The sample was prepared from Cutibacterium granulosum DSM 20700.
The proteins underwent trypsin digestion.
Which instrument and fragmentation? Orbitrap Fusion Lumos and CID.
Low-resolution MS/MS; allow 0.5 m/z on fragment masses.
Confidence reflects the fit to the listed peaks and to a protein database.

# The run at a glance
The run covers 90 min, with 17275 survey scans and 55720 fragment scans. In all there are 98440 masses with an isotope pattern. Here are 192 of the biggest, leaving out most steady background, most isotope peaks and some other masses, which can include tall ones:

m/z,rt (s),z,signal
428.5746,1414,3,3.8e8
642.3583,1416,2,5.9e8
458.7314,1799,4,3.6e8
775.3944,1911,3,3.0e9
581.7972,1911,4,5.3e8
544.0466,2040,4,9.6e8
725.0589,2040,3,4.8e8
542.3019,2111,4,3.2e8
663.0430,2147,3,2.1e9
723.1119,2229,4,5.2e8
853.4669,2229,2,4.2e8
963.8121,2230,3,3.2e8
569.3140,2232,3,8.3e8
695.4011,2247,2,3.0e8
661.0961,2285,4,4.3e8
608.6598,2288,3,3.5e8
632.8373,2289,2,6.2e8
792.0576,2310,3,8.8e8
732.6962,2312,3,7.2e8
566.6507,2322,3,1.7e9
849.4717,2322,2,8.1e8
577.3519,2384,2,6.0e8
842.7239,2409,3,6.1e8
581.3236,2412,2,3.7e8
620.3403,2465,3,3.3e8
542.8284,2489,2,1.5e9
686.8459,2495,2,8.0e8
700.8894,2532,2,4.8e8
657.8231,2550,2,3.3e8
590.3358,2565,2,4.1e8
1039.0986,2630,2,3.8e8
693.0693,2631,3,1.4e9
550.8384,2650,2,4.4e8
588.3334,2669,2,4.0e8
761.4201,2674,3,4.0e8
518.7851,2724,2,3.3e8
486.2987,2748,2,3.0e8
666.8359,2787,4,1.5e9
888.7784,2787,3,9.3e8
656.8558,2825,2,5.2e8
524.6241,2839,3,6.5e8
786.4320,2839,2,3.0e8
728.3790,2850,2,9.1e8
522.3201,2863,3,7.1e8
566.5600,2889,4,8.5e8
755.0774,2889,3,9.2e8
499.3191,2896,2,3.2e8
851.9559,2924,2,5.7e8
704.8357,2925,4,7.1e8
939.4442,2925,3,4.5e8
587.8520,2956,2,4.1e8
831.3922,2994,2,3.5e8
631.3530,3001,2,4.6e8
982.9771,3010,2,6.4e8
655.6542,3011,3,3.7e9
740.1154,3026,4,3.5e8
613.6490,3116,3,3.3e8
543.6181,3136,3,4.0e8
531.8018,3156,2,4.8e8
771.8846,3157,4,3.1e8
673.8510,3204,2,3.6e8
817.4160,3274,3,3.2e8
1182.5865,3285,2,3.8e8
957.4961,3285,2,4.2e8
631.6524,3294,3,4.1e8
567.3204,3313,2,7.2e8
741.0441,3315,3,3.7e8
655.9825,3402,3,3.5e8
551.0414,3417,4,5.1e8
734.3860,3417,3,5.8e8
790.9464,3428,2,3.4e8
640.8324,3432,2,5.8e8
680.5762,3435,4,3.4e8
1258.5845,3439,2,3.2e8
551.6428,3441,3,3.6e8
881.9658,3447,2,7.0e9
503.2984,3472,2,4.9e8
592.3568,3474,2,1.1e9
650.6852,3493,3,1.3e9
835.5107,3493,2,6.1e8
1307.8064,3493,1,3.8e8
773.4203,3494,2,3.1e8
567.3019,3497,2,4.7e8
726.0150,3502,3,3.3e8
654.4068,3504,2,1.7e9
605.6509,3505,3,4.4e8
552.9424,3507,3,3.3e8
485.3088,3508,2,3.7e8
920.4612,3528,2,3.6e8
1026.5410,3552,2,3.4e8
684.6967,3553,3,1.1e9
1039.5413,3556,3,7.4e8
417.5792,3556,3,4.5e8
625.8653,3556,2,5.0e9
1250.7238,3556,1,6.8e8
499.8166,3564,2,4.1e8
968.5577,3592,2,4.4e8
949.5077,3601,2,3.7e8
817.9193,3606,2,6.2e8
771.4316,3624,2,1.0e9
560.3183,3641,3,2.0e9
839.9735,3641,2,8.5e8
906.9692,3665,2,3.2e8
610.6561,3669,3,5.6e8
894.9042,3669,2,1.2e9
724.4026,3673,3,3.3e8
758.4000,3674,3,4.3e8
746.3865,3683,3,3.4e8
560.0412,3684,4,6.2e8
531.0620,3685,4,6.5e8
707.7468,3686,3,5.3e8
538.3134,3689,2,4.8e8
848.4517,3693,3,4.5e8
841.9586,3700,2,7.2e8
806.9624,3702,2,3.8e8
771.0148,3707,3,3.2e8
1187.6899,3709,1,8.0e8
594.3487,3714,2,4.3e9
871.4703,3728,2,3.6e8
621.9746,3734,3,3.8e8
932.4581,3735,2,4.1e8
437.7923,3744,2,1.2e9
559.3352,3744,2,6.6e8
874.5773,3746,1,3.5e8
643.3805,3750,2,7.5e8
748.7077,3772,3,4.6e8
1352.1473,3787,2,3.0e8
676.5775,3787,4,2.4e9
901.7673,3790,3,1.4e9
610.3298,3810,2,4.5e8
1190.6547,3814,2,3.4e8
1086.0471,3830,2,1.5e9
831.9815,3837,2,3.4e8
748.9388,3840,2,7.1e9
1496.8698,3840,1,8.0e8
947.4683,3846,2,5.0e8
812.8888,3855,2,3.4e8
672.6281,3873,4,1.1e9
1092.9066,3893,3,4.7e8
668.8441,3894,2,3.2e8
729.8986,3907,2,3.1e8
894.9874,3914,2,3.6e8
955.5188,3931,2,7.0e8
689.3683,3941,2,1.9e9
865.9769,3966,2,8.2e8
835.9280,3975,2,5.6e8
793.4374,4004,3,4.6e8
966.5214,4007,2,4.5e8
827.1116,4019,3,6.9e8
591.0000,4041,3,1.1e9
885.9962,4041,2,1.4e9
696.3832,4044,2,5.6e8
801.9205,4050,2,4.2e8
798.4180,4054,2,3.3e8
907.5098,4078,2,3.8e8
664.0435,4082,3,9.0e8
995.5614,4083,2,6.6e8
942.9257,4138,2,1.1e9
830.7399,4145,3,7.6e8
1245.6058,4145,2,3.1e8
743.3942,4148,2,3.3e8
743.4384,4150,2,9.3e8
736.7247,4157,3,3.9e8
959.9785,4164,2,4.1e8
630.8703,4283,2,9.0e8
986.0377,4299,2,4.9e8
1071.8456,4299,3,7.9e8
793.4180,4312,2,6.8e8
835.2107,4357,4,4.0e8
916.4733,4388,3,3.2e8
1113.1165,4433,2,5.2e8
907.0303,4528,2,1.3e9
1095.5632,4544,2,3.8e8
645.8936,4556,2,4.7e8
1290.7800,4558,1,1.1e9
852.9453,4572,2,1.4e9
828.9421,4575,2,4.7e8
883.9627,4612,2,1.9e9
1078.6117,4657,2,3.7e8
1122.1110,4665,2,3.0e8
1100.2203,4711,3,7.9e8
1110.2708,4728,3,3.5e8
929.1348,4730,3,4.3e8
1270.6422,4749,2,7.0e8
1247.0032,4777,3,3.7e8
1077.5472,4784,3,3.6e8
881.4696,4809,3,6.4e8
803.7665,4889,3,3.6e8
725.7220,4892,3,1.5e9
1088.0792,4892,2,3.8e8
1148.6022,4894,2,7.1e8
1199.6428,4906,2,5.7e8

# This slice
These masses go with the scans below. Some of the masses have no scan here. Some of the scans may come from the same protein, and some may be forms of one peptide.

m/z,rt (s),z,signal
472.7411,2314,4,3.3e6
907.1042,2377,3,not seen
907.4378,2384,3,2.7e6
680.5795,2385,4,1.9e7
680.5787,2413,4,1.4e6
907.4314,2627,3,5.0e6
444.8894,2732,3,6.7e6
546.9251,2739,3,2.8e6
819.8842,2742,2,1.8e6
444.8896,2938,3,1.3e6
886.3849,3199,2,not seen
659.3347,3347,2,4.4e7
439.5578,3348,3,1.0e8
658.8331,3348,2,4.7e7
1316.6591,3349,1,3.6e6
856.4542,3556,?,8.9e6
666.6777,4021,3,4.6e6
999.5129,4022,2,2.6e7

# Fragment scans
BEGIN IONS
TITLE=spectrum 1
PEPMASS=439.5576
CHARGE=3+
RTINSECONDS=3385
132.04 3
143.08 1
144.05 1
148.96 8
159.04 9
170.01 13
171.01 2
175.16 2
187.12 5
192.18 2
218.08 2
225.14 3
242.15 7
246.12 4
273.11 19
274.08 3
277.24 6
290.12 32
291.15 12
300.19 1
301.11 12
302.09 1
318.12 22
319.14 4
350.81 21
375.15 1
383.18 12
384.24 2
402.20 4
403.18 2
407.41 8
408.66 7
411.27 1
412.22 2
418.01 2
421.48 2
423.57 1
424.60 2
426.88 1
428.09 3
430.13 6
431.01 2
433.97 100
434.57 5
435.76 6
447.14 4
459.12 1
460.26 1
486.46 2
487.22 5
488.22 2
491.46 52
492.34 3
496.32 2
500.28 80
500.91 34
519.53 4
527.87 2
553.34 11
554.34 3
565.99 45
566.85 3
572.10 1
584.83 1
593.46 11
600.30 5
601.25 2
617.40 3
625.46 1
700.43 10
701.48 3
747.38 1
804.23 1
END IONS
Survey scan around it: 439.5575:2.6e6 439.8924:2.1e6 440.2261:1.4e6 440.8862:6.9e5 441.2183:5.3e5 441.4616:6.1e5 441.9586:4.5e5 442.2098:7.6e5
Explained peaks:
ion	m/z
y2	246.12
y3	383.18
y4	496.32
y5	553.34
y5(2+)	277.24
y6	700.43
y6(2+)	350.81
y7(2+)	407.41
y8(2+)	435.76
y9(2+)	500.28
y10(2+)	565.99
b2	318.12
b3	447.14
b5	617.40
y9-H2O(2+)	491.46
a2	290.12
parent-H2O(3+)	433.97
immonium W	159.04
y3 M+1	384.24
y5 M+1	554.34
y6 M+1	701.48
Likeliest peptide: WMEGIFGLHAR
ID confidence: firm
Protein: Xaa-Pro aminopeptidase (L860_08150, A0A9X5LT07)

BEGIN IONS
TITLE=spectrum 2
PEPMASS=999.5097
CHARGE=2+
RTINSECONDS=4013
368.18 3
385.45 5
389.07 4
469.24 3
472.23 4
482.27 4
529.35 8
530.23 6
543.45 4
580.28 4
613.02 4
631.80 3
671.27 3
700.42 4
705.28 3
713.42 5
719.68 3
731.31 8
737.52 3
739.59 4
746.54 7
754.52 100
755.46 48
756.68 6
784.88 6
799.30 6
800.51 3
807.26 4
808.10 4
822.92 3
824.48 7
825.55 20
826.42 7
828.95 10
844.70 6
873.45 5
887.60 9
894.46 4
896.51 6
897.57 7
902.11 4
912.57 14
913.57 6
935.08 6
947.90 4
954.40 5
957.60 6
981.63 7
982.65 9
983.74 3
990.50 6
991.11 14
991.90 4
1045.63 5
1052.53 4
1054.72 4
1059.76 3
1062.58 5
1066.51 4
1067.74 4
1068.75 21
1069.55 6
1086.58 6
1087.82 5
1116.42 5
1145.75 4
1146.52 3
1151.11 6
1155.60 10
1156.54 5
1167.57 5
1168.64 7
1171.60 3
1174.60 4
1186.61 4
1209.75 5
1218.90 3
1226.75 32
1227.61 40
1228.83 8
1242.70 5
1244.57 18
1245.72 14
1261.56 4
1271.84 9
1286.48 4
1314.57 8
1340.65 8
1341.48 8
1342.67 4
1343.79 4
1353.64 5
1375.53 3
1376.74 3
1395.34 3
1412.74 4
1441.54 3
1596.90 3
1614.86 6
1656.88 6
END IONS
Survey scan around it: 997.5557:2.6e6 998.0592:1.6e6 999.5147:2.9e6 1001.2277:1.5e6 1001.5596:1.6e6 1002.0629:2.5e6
Explained peaks:
ion	m/z
y3	385.45
y5	543.45
y8	754.52
y9	825.55
b13	1244.57
y8-NH3	737.52
y11-NH3	982.65
b12-H2O	1155.60
b13-H2O	1226.75
b13-NH3	1227.61
a7	700.42
b9 or y10	912.57
y8 M+1	755.46
y9 M+1	826.42
y11-NH3 M+1	983.74
b12-H2O M+1	1156.54
b13 M+1	1245.72
Likeliest peptide: DIAELDAALSSSAPGGSAPLR
ID confidence: good
Protein: Xaa-Pro aminopeptidase (L860_08150, A0A9X5LT07)

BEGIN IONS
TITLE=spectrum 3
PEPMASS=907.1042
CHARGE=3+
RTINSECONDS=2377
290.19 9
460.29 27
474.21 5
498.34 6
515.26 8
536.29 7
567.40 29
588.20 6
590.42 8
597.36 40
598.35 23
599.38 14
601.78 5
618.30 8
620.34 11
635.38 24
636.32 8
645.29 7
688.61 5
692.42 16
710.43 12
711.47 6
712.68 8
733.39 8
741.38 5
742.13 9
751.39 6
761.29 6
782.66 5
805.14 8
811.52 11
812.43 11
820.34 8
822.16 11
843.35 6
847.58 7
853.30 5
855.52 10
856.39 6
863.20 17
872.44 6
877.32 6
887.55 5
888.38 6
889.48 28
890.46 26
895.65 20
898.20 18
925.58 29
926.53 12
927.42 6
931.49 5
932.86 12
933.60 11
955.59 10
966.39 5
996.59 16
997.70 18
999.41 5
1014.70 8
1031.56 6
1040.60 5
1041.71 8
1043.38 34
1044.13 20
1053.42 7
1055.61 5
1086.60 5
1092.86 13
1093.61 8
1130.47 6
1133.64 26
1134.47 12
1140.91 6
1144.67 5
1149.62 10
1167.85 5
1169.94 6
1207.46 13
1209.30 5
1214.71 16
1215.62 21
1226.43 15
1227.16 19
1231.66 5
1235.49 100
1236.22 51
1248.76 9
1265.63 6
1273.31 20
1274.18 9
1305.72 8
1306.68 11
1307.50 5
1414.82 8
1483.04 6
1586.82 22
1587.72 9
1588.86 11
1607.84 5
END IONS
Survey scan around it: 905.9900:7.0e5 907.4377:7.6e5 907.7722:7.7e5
Explained peaks:
ion	m/z
y3	460.29
y4	597.36
y5	710.43
y6	811.52
y7	925.58
y8	996.59
y9	1133.64
y9(2+)	567.40
y10	1248.76
y11	1305.72
y14	1607.84
y17(2+)	932.86
y18(2+)	1014.70
y19(2+)	1043.38
y20(2+)	1092.86
y21(2+)	1149.62
y23(2+)	1235.49
b5	536.29
b6	635.38
b7	692.42
b8	855.52
b10	999.41
b14	1414.82
b16	1586.82
b18(2+)	898.20
b22(2+)	1130.47
b24(2+)	1273.31
y10-NH3	1231.66
y16-H2O(2+)	895.65
b3-H2O	290.19
b6-NH3	618.30
b23-H2O(2+)	1214.71
b6 M+1	636.32
y5 M+1	711.47
b8 M+1	856.39
y7 M+1	926.53
y9 M+1	1134.47
b16 M+1	1587.72
Likeliest peptide: HLGNNVGYGSIC(cam)AAGDHANTLHWVR
ID confidence: firm
Protein: Xaa-Pro aminopeptidase (L860_08150, A0A9X5LT07)

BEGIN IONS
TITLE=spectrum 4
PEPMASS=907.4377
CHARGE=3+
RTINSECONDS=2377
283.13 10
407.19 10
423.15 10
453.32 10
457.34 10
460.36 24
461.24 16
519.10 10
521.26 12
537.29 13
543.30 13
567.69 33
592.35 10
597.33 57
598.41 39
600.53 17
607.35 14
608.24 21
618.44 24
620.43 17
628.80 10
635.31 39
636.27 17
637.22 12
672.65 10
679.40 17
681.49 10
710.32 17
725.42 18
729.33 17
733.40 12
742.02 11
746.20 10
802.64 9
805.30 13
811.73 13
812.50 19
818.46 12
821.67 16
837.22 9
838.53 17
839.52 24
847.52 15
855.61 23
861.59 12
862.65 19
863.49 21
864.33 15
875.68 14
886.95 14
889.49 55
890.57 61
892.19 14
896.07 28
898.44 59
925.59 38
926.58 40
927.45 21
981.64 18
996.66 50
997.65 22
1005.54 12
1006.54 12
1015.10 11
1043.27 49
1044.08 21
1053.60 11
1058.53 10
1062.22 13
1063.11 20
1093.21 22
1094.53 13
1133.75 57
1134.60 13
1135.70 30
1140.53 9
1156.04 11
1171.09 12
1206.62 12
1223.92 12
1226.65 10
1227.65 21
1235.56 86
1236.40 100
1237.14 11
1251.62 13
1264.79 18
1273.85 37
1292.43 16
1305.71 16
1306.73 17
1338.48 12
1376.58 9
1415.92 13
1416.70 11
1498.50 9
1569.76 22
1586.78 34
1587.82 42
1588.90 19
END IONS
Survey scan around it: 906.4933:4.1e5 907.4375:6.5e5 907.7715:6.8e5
Explained peaks:
ion	m/z
y3	460.36
y4	597.33
y5	710.32
y6	811.73
y7	926.58
y11	1306.73
y14(3+)	537.29
y15(2+)	861.59
y18(2+)	1015.10
y19(2+)	1043.27
y20(2+)	1093.21
y20(3+)	729.33
y23(2+)	1235.56
y24(2+)	1292.43
b6	635.31
b8	855.61
b13(2+)	672.65
b16	1586.78
b17(2+)	862.65
b24(2+)	1273.85
b6-NH3	618.44
b8-NH3	838.53
b11-H2O	1094.53
y14(2+) or y22(3+)	805.30
b6 M+1	636.27
y7 M+1	927.45
b16 M+1	1587.82
Likeliest peptide: HLGNNVGYGSIC(cam)AAGDHAN(deam)TLHWVR
ID confidence: speculative
Not ruled out: HLGN(deam)NVGYGSIC(cam)AAGDHANTLHWVR [speculative]
Localization is not certain.
Protein: Xaa-Pro aminopeptidase (L860_08150, A0A9X5LT07), if the peptide is right

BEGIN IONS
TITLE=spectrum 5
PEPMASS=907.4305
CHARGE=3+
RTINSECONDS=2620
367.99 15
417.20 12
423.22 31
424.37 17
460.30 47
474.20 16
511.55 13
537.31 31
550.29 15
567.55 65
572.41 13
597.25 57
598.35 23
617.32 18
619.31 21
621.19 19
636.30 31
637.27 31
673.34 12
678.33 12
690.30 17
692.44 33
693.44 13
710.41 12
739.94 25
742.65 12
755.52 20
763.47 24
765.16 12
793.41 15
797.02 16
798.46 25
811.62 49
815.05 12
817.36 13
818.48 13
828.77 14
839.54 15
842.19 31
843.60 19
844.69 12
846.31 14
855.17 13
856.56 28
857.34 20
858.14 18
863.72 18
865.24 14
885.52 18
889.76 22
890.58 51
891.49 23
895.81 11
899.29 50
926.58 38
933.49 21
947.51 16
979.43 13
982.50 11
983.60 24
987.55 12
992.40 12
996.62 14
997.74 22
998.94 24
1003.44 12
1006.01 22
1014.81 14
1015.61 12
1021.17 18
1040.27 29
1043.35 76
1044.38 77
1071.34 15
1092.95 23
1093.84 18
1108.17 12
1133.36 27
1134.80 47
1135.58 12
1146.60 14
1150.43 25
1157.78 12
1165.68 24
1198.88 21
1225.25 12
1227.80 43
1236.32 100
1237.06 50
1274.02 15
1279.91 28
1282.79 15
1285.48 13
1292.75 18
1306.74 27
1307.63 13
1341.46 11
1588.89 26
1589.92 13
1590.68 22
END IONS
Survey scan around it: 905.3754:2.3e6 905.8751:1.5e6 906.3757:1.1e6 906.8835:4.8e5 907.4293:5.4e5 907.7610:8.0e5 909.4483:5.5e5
Relative to scan 3, this peptide measures about 0.98 Da heavier. The peaks in common include that scan's b7, y3, y4, y5, y6 and y19(2+).
Explained peaks:
ion	m/z
y3	460.30
y4	597.25
y5	710.41
y6	811.62
y7	926.58
y8	997.74
y9	1134.80
y11	1306.74
y14(3+)	537.31
y17(2+)	933.49
y19(2+)	1043.35
y21(2+)	1150.43
b7	692.44
b24(2+)	1274.02
b10-NH3	982.50
b20(2+) or y18-H2O(2+)	1006.01
y4 M+1	598.35
b7 M+1	693.44
y11 M+1	1307.63
Likeliest peptide: HLGNNVGYGSIC(cam)AAGDHAN(deam)TLHWVR
ID confidence: fair
Not ruled out: HLGN(deam)NVGYGSIC(cam)AAGDHANTLHWVR [speculative]
Localization is not certain.
Protein: Xaa-Pro aminopeptidase (L860_08150, A0A9X5LT07)

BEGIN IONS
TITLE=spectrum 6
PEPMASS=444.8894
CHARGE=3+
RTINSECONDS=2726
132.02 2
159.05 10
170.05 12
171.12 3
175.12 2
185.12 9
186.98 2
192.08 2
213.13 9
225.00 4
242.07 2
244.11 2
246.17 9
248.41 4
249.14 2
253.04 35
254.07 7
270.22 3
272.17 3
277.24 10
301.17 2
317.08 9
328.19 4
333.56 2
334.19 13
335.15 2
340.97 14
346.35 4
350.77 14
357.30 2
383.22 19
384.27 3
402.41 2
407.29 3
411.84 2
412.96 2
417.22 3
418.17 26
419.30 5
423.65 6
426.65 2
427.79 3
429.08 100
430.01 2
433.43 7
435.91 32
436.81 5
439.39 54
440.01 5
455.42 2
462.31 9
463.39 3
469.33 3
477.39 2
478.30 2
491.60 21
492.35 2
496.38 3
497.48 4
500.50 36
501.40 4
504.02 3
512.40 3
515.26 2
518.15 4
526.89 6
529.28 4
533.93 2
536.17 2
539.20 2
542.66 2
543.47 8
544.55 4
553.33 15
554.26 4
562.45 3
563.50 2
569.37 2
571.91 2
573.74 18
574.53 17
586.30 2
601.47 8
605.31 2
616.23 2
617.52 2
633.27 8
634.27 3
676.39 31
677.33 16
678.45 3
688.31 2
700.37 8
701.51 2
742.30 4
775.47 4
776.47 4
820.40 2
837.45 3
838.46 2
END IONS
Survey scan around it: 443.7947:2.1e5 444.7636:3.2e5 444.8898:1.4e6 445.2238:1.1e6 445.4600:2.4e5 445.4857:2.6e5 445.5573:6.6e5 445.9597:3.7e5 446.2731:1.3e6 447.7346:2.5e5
Compared with scan 1, the neutral mass is about 16.00 Da heavier. Recurring here: scan 1's y4, y5, y5(2+), y6, y6(2+), y7(2+), y8(2+) and y9(2+). Moved by the same mass, divided by the ion's charge: scan 1's b5 to 633.27, y10(2+) to 573.74.
Explained peaks:
ion	m/z
y2	246.17
y3	383.22
y4	496.38
y5	553.33
y5(2+)	277.24
y5(3+)	185.12
y6	700.37
y6(2+)	350.77
y7(2+)	407.29
y8(2+)	435.91
y9(2+)	500.50
y10(2+)	573.74
b5	633.27
b7	837.45
y4-H2O	478.30
b5(2+) or b2-NH3	317.08
b2 or y9(3+)	334.19
immonium W	159.05
y3 M+1	384.27
y5 M+1	554.26
b5 M+1	634.27
y6 M+1	701.51
b7 M+1	838.46
Likeliest peptide: WM(ox)EGIFGLHAR
ID confidence: firm
Protein: Xaa-Pro aminopeptidase (L860_08150, A0A9X5LT07)

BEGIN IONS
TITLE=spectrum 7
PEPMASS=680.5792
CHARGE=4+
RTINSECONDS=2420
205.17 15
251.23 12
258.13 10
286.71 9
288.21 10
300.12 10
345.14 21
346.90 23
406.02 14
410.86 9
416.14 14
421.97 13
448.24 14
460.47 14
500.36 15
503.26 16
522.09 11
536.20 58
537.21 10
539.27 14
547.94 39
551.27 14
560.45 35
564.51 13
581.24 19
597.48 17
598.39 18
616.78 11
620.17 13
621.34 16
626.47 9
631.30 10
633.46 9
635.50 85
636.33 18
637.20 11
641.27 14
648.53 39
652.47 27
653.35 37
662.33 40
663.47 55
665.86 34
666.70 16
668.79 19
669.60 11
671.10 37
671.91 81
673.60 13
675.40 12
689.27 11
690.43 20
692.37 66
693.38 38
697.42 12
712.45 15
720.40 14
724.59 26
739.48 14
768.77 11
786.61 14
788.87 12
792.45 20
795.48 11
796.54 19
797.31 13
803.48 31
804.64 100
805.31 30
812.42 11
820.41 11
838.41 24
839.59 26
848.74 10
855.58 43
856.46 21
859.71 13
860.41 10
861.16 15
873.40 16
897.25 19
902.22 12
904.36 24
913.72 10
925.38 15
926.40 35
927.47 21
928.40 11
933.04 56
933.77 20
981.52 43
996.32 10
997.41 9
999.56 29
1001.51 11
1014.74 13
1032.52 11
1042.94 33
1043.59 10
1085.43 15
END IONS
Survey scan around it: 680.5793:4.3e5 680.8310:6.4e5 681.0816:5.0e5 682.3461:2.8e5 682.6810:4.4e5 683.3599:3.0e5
The same neutral mass as scan 3, in a different charge state. Shared peaks include that scan's b7, b8, b10, y3, y4, y17(2+), y18(2+) and y19(2+).
Explained peaks:
ion	m/z
y3	460.47
y4	597.48
y12(2+)	689.27
y13(2+)	724.59
y14(2+)	804.64
y15(2+)	861.16
y17(2+)	933.04
y18(2+)	1014.74
y19(2+)	1042.94
b2	251.23
b5	536.20
b6	635.50
b7	692.37
b8	855.58
b10	999.56
b10(2+)	500.36
b7-NH3	675.40
b10-H2O	981.52
b5 M+1	537.21
b6 M+1	636.33
b7 M+1	693.38
b8 M+1	856.46
Likeliest peptide: HLGNNVGYGSIC(cam)AAGDHANTLHWVR
ID confidence: firm
Protein: Xaa-Pro aminopeptidase (L860_08150, A0A9X5LT07)

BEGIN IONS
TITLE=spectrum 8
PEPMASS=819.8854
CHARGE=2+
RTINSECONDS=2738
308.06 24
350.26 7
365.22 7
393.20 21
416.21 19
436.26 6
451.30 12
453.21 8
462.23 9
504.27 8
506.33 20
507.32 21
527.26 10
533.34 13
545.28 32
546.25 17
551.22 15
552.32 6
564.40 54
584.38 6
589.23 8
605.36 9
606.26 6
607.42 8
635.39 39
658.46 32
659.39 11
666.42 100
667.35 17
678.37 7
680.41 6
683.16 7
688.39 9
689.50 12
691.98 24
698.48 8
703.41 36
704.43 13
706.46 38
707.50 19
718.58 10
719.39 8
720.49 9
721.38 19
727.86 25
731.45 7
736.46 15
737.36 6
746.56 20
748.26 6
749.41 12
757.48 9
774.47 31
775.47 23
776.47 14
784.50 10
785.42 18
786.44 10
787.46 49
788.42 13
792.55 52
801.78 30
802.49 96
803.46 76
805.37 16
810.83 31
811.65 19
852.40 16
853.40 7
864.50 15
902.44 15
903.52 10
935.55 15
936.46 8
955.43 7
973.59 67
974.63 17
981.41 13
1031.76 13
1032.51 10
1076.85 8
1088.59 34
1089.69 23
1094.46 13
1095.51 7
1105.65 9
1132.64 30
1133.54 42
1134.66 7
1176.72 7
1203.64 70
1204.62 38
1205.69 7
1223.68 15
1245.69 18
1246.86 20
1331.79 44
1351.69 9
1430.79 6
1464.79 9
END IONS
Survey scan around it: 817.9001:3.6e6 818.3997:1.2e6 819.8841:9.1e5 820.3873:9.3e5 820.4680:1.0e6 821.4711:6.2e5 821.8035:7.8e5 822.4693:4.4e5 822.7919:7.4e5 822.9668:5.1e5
Explained peaks:
ion	m/z
y3	416.21
y4	545.28
y5	658.46
y6	787.46
y7	973.59
y8	1088.59
y9	1203.64
y10	1331.79
y11(2+)	746.56
b2	308.06
b3	436.26
b4	551.22
b6	852.40
b7	981.41
b8	1094.46
b9	1223.68
b10	1351.69
b11	1464.79
y7-H2O	955.43
b4-H2O	533.34
y10(2+) or b5	666.42
parent-H2O(2+)	810.83
b4 M+1	552.32
y5 M+1	659.39
y6 M+1	788.42
b6 M+1	853.40
y7 M+1	974.63
y8 M+1	1089.69
b8 M+1	1095.51
y9 M+1	1204.62
Likeliest peptide: FC(cam)KDDWEIEQLR
ID confidence: firm
Protein: Xaa-Pro aminopeptidase (L860_08150, A0A9X5LT07)

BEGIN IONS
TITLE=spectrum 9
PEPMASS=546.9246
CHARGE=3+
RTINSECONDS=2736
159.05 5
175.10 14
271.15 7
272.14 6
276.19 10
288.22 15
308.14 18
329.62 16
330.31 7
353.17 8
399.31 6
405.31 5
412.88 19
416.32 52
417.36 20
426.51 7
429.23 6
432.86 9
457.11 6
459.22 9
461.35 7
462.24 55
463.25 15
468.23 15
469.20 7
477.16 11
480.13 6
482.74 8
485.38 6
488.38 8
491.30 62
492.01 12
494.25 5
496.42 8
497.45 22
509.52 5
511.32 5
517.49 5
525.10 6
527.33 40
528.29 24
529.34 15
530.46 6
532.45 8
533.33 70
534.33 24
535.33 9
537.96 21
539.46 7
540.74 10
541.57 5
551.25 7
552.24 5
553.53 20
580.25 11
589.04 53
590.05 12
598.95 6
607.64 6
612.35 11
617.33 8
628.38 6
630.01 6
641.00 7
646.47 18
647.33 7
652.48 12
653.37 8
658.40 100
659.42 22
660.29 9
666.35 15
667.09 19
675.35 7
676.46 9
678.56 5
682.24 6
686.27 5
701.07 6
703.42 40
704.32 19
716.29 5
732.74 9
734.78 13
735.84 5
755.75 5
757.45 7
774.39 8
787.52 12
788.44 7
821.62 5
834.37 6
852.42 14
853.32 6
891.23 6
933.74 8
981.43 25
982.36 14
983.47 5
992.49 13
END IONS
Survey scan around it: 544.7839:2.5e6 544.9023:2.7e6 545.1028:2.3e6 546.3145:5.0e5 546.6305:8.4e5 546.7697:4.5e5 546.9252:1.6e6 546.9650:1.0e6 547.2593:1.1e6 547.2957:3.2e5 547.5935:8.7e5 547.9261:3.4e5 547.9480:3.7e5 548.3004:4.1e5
The same neutral mass as scan 8, at another charge and at about the same time. Shared peaks include scan 8's b2, b4, b6, b7, y3, y5 and y6.
Explained peaks:
ion	m/z
y1	175.10
y2	288.22
y3	416.32
y5	658.40
y6	787.52
b2	308.14
b4	551.25
b4(2+)	276.19
b6	852.42
b7	981.43
b7(2+)	491.30
b9(2+)	612.35
b10(2+)	676.46
y3-NH3	399.31
y4-H2O	527.33
b4-H2O	533.33
b6-H2O	834.37
b5 or y10(2+)	666.35
immonium W	159.05
y3 M+1	417.36
b4-H2O M+1	534.33
y5 M+1	659.42
y6 M+1	788.44
b6 M+1	853.32
b7 M+1	982.36
Likeliest peptide: FC(cam)KDDWEIEQLR
ID confidence: firm
Protein: Xaa-Pro aminopeptidase (L860_08150, A0A9X5LT07)

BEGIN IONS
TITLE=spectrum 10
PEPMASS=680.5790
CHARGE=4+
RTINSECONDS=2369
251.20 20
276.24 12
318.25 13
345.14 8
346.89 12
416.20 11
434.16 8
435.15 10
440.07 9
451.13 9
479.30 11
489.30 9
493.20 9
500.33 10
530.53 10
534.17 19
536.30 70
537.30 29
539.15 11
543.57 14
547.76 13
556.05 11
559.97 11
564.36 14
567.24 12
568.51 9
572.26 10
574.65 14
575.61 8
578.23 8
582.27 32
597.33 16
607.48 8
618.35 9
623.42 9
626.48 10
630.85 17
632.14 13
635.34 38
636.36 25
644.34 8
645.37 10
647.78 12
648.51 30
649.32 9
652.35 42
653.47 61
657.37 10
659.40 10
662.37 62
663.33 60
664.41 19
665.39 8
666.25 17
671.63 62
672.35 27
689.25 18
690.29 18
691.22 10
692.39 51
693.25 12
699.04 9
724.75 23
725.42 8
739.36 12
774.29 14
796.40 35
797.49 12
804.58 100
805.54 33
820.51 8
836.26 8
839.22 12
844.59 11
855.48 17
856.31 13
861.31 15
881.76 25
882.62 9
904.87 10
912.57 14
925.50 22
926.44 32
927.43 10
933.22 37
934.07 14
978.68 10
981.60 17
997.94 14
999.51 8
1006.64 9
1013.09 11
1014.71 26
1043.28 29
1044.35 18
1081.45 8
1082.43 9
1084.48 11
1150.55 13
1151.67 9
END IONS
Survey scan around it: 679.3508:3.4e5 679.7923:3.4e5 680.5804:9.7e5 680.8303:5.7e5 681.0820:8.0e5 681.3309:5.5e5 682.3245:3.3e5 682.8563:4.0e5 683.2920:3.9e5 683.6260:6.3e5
Same precursor as scan 7. The peaks in common include that scan's b8, b10, b10(2+), y4, y14(2+), y17(2+), y18(2+) and y19(2+).
Explained peaks:
ion	m/z
y4	597.33
y7	925.50
y11(2+)	653.47
y14(2+)	804.58
y17(2+)	933.22
y18(2+)	1014.71
y19(2+)	1043.28
b2	251.20
b5	536.30
b6	635.34
b6(2+)	318.25
b7	692.39
b8	855.48
b10	999.51
b10(2+)	500.33
b13(2+)	672.35
y11-H2O(2+)	644.34
b6-NH3	618.35
b5 M+1	537.30
b7 M+1	693.25
Likeliest peptide: HLGNNVGYGSIC(cam)AAGDHANTLHWVR
ID confidence: firm
Protein: Xaa-Pro aminopeptidase (L860_08150, A0A9X5LT07)

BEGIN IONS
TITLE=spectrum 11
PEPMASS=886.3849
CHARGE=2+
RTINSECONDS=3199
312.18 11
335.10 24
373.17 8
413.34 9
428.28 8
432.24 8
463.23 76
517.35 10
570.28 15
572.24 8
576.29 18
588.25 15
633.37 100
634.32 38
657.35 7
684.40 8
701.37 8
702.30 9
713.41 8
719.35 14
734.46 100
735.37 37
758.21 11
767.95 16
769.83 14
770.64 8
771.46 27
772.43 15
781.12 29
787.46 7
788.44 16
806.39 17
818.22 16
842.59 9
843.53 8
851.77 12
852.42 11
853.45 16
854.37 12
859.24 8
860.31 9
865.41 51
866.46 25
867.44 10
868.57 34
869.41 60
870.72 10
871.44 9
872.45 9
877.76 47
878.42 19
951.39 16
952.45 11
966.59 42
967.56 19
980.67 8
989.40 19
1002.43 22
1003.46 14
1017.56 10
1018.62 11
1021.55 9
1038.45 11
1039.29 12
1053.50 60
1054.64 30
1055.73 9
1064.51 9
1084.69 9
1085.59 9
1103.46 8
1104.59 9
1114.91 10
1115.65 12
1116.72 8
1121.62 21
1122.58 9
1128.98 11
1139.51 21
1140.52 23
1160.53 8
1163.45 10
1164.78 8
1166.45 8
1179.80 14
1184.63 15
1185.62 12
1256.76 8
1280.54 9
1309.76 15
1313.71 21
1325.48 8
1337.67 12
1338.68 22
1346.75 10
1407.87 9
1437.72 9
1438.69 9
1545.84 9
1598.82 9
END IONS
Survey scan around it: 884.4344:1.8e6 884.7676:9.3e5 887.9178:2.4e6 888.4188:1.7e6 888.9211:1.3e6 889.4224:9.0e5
Explained peaks:
ion	m/z
y2	335.10
y3	463.23
y4	576.29
y5	633.37
y6	734.46
y7	865.41
y8	966.59
y9	1053.50
y10	1184.63
y11	1313.71
y11(2+)	657.35
b5	588.25
b6	719.35
b7	806.39
b9	1038.45
b10	1139.51
b12	1309.76
b13	1437.72
y10-H2O	1166.45
b3-H2O	312.18
b5-H2O	570.28
b6-H2O	701.37
b7-H2O	788.44
parent-H2O(2+)	877.76
y5 M+1	634.32
y6 M+1	735.37
y7 M+1	866.46
y8 M+1	967.56
y9 M+1	1054.64
y10 M+1	1185.62
b13 M+1	1438.69
Likeliest peptide: ESLEEMSTMTGLQC(cam)R
ID confidence: firm
Protein: Xaa-Pro aminopeptidase (L860_08150, A0A9X5LT07)

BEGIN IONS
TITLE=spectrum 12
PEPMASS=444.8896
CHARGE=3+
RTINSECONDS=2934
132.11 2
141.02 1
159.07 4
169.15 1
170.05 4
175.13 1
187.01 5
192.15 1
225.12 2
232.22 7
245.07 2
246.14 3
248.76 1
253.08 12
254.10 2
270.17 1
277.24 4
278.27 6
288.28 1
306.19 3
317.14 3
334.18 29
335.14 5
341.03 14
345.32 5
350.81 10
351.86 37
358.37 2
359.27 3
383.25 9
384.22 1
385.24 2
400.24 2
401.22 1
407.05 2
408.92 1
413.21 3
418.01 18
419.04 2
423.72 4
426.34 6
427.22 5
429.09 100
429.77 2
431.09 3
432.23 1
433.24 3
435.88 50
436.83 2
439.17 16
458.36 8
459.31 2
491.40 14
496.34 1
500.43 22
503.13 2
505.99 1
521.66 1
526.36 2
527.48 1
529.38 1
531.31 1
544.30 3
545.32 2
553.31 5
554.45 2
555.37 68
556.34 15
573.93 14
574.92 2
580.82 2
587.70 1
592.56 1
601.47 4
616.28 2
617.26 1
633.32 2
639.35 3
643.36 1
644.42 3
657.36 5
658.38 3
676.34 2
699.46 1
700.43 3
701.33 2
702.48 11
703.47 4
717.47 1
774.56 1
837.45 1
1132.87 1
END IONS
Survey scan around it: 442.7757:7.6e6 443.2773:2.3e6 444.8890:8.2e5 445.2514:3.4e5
Same precursor as scan 6, but 3 min later. Shared peaks include scan 6's y3, y5, y5(2+), y6, y6(2+), y8(2+), y9(2+) and y10(2+).
Explained peaks:
ion	m/z
y2	246.14
y3	383.25
y5	553.31
y5(2+)	277.24
y6	700.43
y6(2+)	350.81
y8(2+)	435.88
y9(2+)	500.43
y10(2+)	573.93
b2	334.18
b5	633.32
b9(2+)	544.30
y9-H2O(2+)	491.40
a2	306.19
parent-H2O(3+)	439.17
y3 M+1	384.22
y5 M+1	554.45
Likeliest peptide: WM(ox)EGIFGLHAR
ID confidence: firm
Protein: Xaa-Pro aminopeptidase (L860_08150, A0A9X5LT07)

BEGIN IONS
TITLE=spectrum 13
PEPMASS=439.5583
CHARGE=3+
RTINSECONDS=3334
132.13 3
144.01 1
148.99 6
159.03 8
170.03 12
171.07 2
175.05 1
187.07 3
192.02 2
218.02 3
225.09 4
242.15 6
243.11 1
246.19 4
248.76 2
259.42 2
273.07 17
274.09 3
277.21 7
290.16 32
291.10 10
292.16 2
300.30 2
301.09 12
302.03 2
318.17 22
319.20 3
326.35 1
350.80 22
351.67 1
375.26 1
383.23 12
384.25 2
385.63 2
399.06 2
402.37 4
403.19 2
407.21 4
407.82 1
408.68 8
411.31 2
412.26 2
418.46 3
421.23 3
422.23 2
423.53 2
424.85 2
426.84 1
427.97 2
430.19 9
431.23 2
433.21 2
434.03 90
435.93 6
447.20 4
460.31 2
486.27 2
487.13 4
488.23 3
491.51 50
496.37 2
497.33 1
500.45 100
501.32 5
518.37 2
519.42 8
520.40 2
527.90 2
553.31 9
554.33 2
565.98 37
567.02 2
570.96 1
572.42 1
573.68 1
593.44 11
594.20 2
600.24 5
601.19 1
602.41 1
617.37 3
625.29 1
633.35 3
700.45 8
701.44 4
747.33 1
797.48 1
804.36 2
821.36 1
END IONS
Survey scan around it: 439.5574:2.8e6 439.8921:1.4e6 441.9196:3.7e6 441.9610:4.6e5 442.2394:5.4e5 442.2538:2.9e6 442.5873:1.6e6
The same precursor as scan 1. Recurring here: scan 1's y3, y5, y5(2+), y6, y6(2+), y8(2+), y9(2+) and y10(2+).
Explained peaks:
ion	m/z
y2	246.19
y3	383.23
y5	553.31
y5(2+)	277.21
y6	700.45
y6(2+)	350.80
y8(2+)	435.93
y9(2+)	500.45
y10(2+)	565.98
b2	318.17
b3	447.20
b5	617.37
y9-H2O(2+)	491.51
a2	290.16
parent-H2O(3+)	434.03
y3 M+1	384.25
y5 M+1	554.33
y6 M+1	701.44
Likeliest peptide: WMEGIFGLHAR
ID confidence: firm
Protein: Xaa-Pro aminopeptidase (L860_08150, A0A9X5LT07)

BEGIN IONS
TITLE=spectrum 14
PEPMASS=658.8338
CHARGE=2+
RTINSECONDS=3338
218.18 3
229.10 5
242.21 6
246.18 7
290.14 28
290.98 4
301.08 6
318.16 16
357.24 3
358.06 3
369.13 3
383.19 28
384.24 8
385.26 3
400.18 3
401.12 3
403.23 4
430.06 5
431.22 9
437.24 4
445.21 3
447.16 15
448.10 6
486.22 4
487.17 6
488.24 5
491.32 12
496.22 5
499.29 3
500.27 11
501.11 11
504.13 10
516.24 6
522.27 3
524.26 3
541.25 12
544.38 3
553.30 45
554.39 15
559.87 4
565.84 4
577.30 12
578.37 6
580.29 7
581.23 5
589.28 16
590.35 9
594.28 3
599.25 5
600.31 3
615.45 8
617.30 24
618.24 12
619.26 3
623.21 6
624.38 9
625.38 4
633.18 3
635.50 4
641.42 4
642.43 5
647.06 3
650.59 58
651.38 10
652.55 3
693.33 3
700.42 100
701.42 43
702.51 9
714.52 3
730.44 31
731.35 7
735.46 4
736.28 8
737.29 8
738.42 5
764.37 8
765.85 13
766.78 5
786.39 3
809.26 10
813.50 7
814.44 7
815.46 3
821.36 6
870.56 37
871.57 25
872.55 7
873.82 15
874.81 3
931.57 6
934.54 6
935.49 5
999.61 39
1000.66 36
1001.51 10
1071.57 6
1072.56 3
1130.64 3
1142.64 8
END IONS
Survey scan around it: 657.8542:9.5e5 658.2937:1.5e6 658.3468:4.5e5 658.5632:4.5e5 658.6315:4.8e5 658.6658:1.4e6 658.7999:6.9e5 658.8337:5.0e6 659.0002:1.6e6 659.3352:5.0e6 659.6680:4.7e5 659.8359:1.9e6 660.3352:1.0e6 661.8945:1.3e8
The same neutral mass as scan 13, in a different charge state and at about the same time. Recurring here: scan 13's b2, b3, b5, y2, y3, y5, y6 and y9(2+).
Explained peaks:
ion	m/z
y2	246.18
y3	383.19
y4	496.22
y5	553.30
y6	700.42
y7	813.50
y8	870.56
y9	999.61
y9(2+)	500.27
y10	1130.64
b2	318.16
b3	447.16
b4	504.13
b5	617.30
b6	764.37
b7	821.36
b8	934.54
b9	1071.57
b10	1142.64
y9-H2O(2+)	491.32
b4-H2O	486.22
b5-H2O	599.25
a2	290.14
a5	589.28
y3 M+1	384.24
b3 M+1	448.10
y5 M+1	554.39
b5 M+1	618.24
y6 M+1	701.42
y8 M+1	871.57
b9 M+1	1072.56
Likeliest peptide: WMEGIFGLHAR
ID confidence: firm
Protein: Xaa-Pro aminopeptidase (L860_08150, A0A9X5LT07)

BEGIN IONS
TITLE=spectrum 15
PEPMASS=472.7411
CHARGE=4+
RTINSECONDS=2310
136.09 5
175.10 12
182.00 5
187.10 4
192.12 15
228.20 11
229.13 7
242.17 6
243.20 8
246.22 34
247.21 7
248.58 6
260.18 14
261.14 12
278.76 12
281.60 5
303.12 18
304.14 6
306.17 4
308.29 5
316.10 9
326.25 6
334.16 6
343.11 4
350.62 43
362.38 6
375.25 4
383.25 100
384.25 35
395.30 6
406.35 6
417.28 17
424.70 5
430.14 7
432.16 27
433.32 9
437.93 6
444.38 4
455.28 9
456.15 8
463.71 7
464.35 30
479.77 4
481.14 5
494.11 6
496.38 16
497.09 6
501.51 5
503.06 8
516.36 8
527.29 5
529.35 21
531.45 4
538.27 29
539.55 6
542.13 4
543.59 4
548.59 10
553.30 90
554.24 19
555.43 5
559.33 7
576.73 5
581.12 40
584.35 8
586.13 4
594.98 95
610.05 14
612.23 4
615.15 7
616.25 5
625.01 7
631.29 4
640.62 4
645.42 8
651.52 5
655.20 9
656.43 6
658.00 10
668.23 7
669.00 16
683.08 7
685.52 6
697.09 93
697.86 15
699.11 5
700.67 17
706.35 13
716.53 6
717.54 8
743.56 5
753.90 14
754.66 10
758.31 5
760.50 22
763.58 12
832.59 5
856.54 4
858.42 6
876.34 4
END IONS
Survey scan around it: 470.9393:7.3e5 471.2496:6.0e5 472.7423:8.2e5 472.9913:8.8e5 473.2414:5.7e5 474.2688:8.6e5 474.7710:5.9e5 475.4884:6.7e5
Against scan 12, this peptide measures about 555.29 Da heavier. Recurring here: that scan's y2, y3 and y5.
Explained peaks:
ion	m/z
y1	175.10
y2	246.22
y3	383.25
y4	496.38
y5	553.30
b5(2+)	278.76
b10(2+)	594.98
b12(2+)	697.09
b14(3+)	548.59
y2-H2O	228.20
y11-H2O(2+)	658.00
b9-H2O(2+)	529.35
a3	243.20
b9(2+) or b5-H2O	538.27
y3 M+1	384.25
y5 M+1	554.24
Likeliest peptide: GRGERWM(ox)EGIFGLHAR
ID confidence: firm
Protein: Xaa-Pro aminopeptidase (L860_08150, A0A9X5LT07)

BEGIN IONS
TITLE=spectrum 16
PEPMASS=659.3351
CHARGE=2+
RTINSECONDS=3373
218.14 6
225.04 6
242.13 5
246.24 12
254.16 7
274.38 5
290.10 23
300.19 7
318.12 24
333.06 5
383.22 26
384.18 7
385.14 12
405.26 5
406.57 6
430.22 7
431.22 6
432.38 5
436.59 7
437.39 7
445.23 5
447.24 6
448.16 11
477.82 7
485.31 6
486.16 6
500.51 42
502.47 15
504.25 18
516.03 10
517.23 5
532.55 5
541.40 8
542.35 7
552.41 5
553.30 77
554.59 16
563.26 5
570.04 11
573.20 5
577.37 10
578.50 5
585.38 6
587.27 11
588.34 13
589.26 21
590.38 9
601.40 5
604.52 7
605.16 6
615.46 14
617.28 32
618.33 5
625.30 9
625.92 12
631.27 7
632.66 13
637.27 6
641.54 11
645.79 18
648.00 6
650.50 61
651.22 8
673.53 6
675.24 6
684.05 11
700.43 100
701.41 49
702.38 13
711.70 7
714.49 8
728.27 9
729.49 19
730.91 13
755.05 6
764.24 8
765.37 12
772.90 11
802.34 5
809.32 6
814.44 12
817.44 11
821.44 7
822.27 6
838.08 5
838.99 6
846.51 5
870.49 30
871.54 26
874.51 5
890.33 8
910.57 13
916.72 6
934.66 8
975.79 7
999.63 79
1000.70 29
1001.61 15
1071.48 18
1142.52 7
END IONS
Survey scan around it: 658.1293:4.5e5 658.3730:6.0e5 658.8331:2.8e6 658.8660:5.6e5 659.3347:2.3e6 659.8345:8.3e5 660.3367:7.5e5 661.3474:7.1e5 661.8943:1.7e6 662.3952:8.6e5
Explained peaks:
ion	m/z
y2	246.24
y3	383.22
y5	553.30
y6	700.43
y8	870.49
y9	999.63
y9(2+)	500.51
b2	318.12
b3	447.24
b4	504.25
b5	617.28
b6	764.24
b7	821.44
b9	1071.48
b10	1142.52
b2-H2O	300.19
b4-H2O	486.16
a2	290.10
a5	589.26
y3 M+1	384.18
b5 M+1	618.33
y6 M+1	701.41
y9 M+1	1000.70
Likeliest peptide: WMEGIFGLHAR picked at isotope +1
ID confidence: firm
Protein: Xaa-Pro aminopeptidase (L860_08150, A0A9X5LT07)

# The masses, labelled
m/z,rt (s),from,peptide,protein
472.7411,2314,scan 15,GRGERWM(ox)EGIFGLHAR,Xaa-Pro aminopeptidase (A0A9X5LT07)
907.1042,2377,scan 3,HLGNNVGYGSIC(cam)AAGDHANTLHWVR,Xaa-Pro aminopeptidase (A0A9X5LT07)
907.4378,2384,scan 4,HLGNNVGYGSIC(cam)AAGDHAN(deam)TLHWVR (only a guess),"Xaa-Pro aminopeptidase (A0A9X5LT07), if the peptide is right"
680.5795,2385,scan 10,HLGNNVGYGSIC(cam)AAGDHANTLHWVR,Xaa-Pro aminopeptidase (A0A9X5LT07)
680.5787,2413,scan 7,HLGNNVGYGSIC(cam)AAGDHANTLHWVR,Xaa-Pro aminopeptidase (A0A9X5LT07)
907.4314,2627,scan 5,HLGNNVGYGSIC(cam)AAGDHAN(deam)TLHWVR (site uncertain),Xaa-Pro aminopeptidase (A0A9X5LT07)
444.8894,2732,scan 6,WM(ox)EGIFGLHAR,Xaa-Pro aminopeptidase (A0A9X5LT07)
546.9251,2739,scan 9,FC(cam)KDDWEIEQLR,Xaa-Pro aminopeptidase (A0A9X5LT07)
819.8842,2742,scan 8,FC(cam)KDDWEIEQLR,Xaa-Pro aminopeptidase (A0A9X5LT07)
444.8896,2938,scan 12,WM(ox)EGIFGLHAR,Xaa-Pro aminopeptidase (A0A9X5LT07)
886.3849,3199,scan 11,ESLEEMSTMTGLQC(cam)R,Xaa-Pro aminopeptidase (A0A9X5LT07)
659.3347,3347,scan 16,WMEGIFGLHAR picked at isotope +1,Xaa-Pro aminopeptidase (A0A9X5LT07)
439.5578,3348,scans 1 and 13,WMEGIFGLHAR,Xaa-Pro aminopeptidase (A0A9X5LT07)
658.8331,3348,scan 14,WMEGIFGLHAR,Xaa-Pro aminopeptidase (A0A9X5LT07)
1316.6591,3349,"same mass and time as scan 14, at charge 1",WMEGIFGLHAR,Xaa-Pro aminopeptidase (A0A9X5LT07)
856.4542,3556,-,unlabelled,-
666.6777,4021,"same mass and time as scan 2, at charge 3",DIAELDAALSSSAPGGSAPLR,Xaa-Pro aminopeptidase (A0A9X5LT07)
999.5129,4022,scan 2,DIAELDAALSSSAPGGSAPLR,Xaa-Pro aminopeptidase (A0A9X5LT07)

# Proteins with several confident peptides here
- Scans 1, 2, 3, 5, 6, 7, 8, 9, 10, 11, 12, 13, 14, 15 and 16: 6 peptides of Xaa-Pro aminopeptidase (L860_08150, A0A9X5LT07). These scans cover residues 154-189, 230-241 and 265-305 of its 503 residues. Scan 4 may belong here too.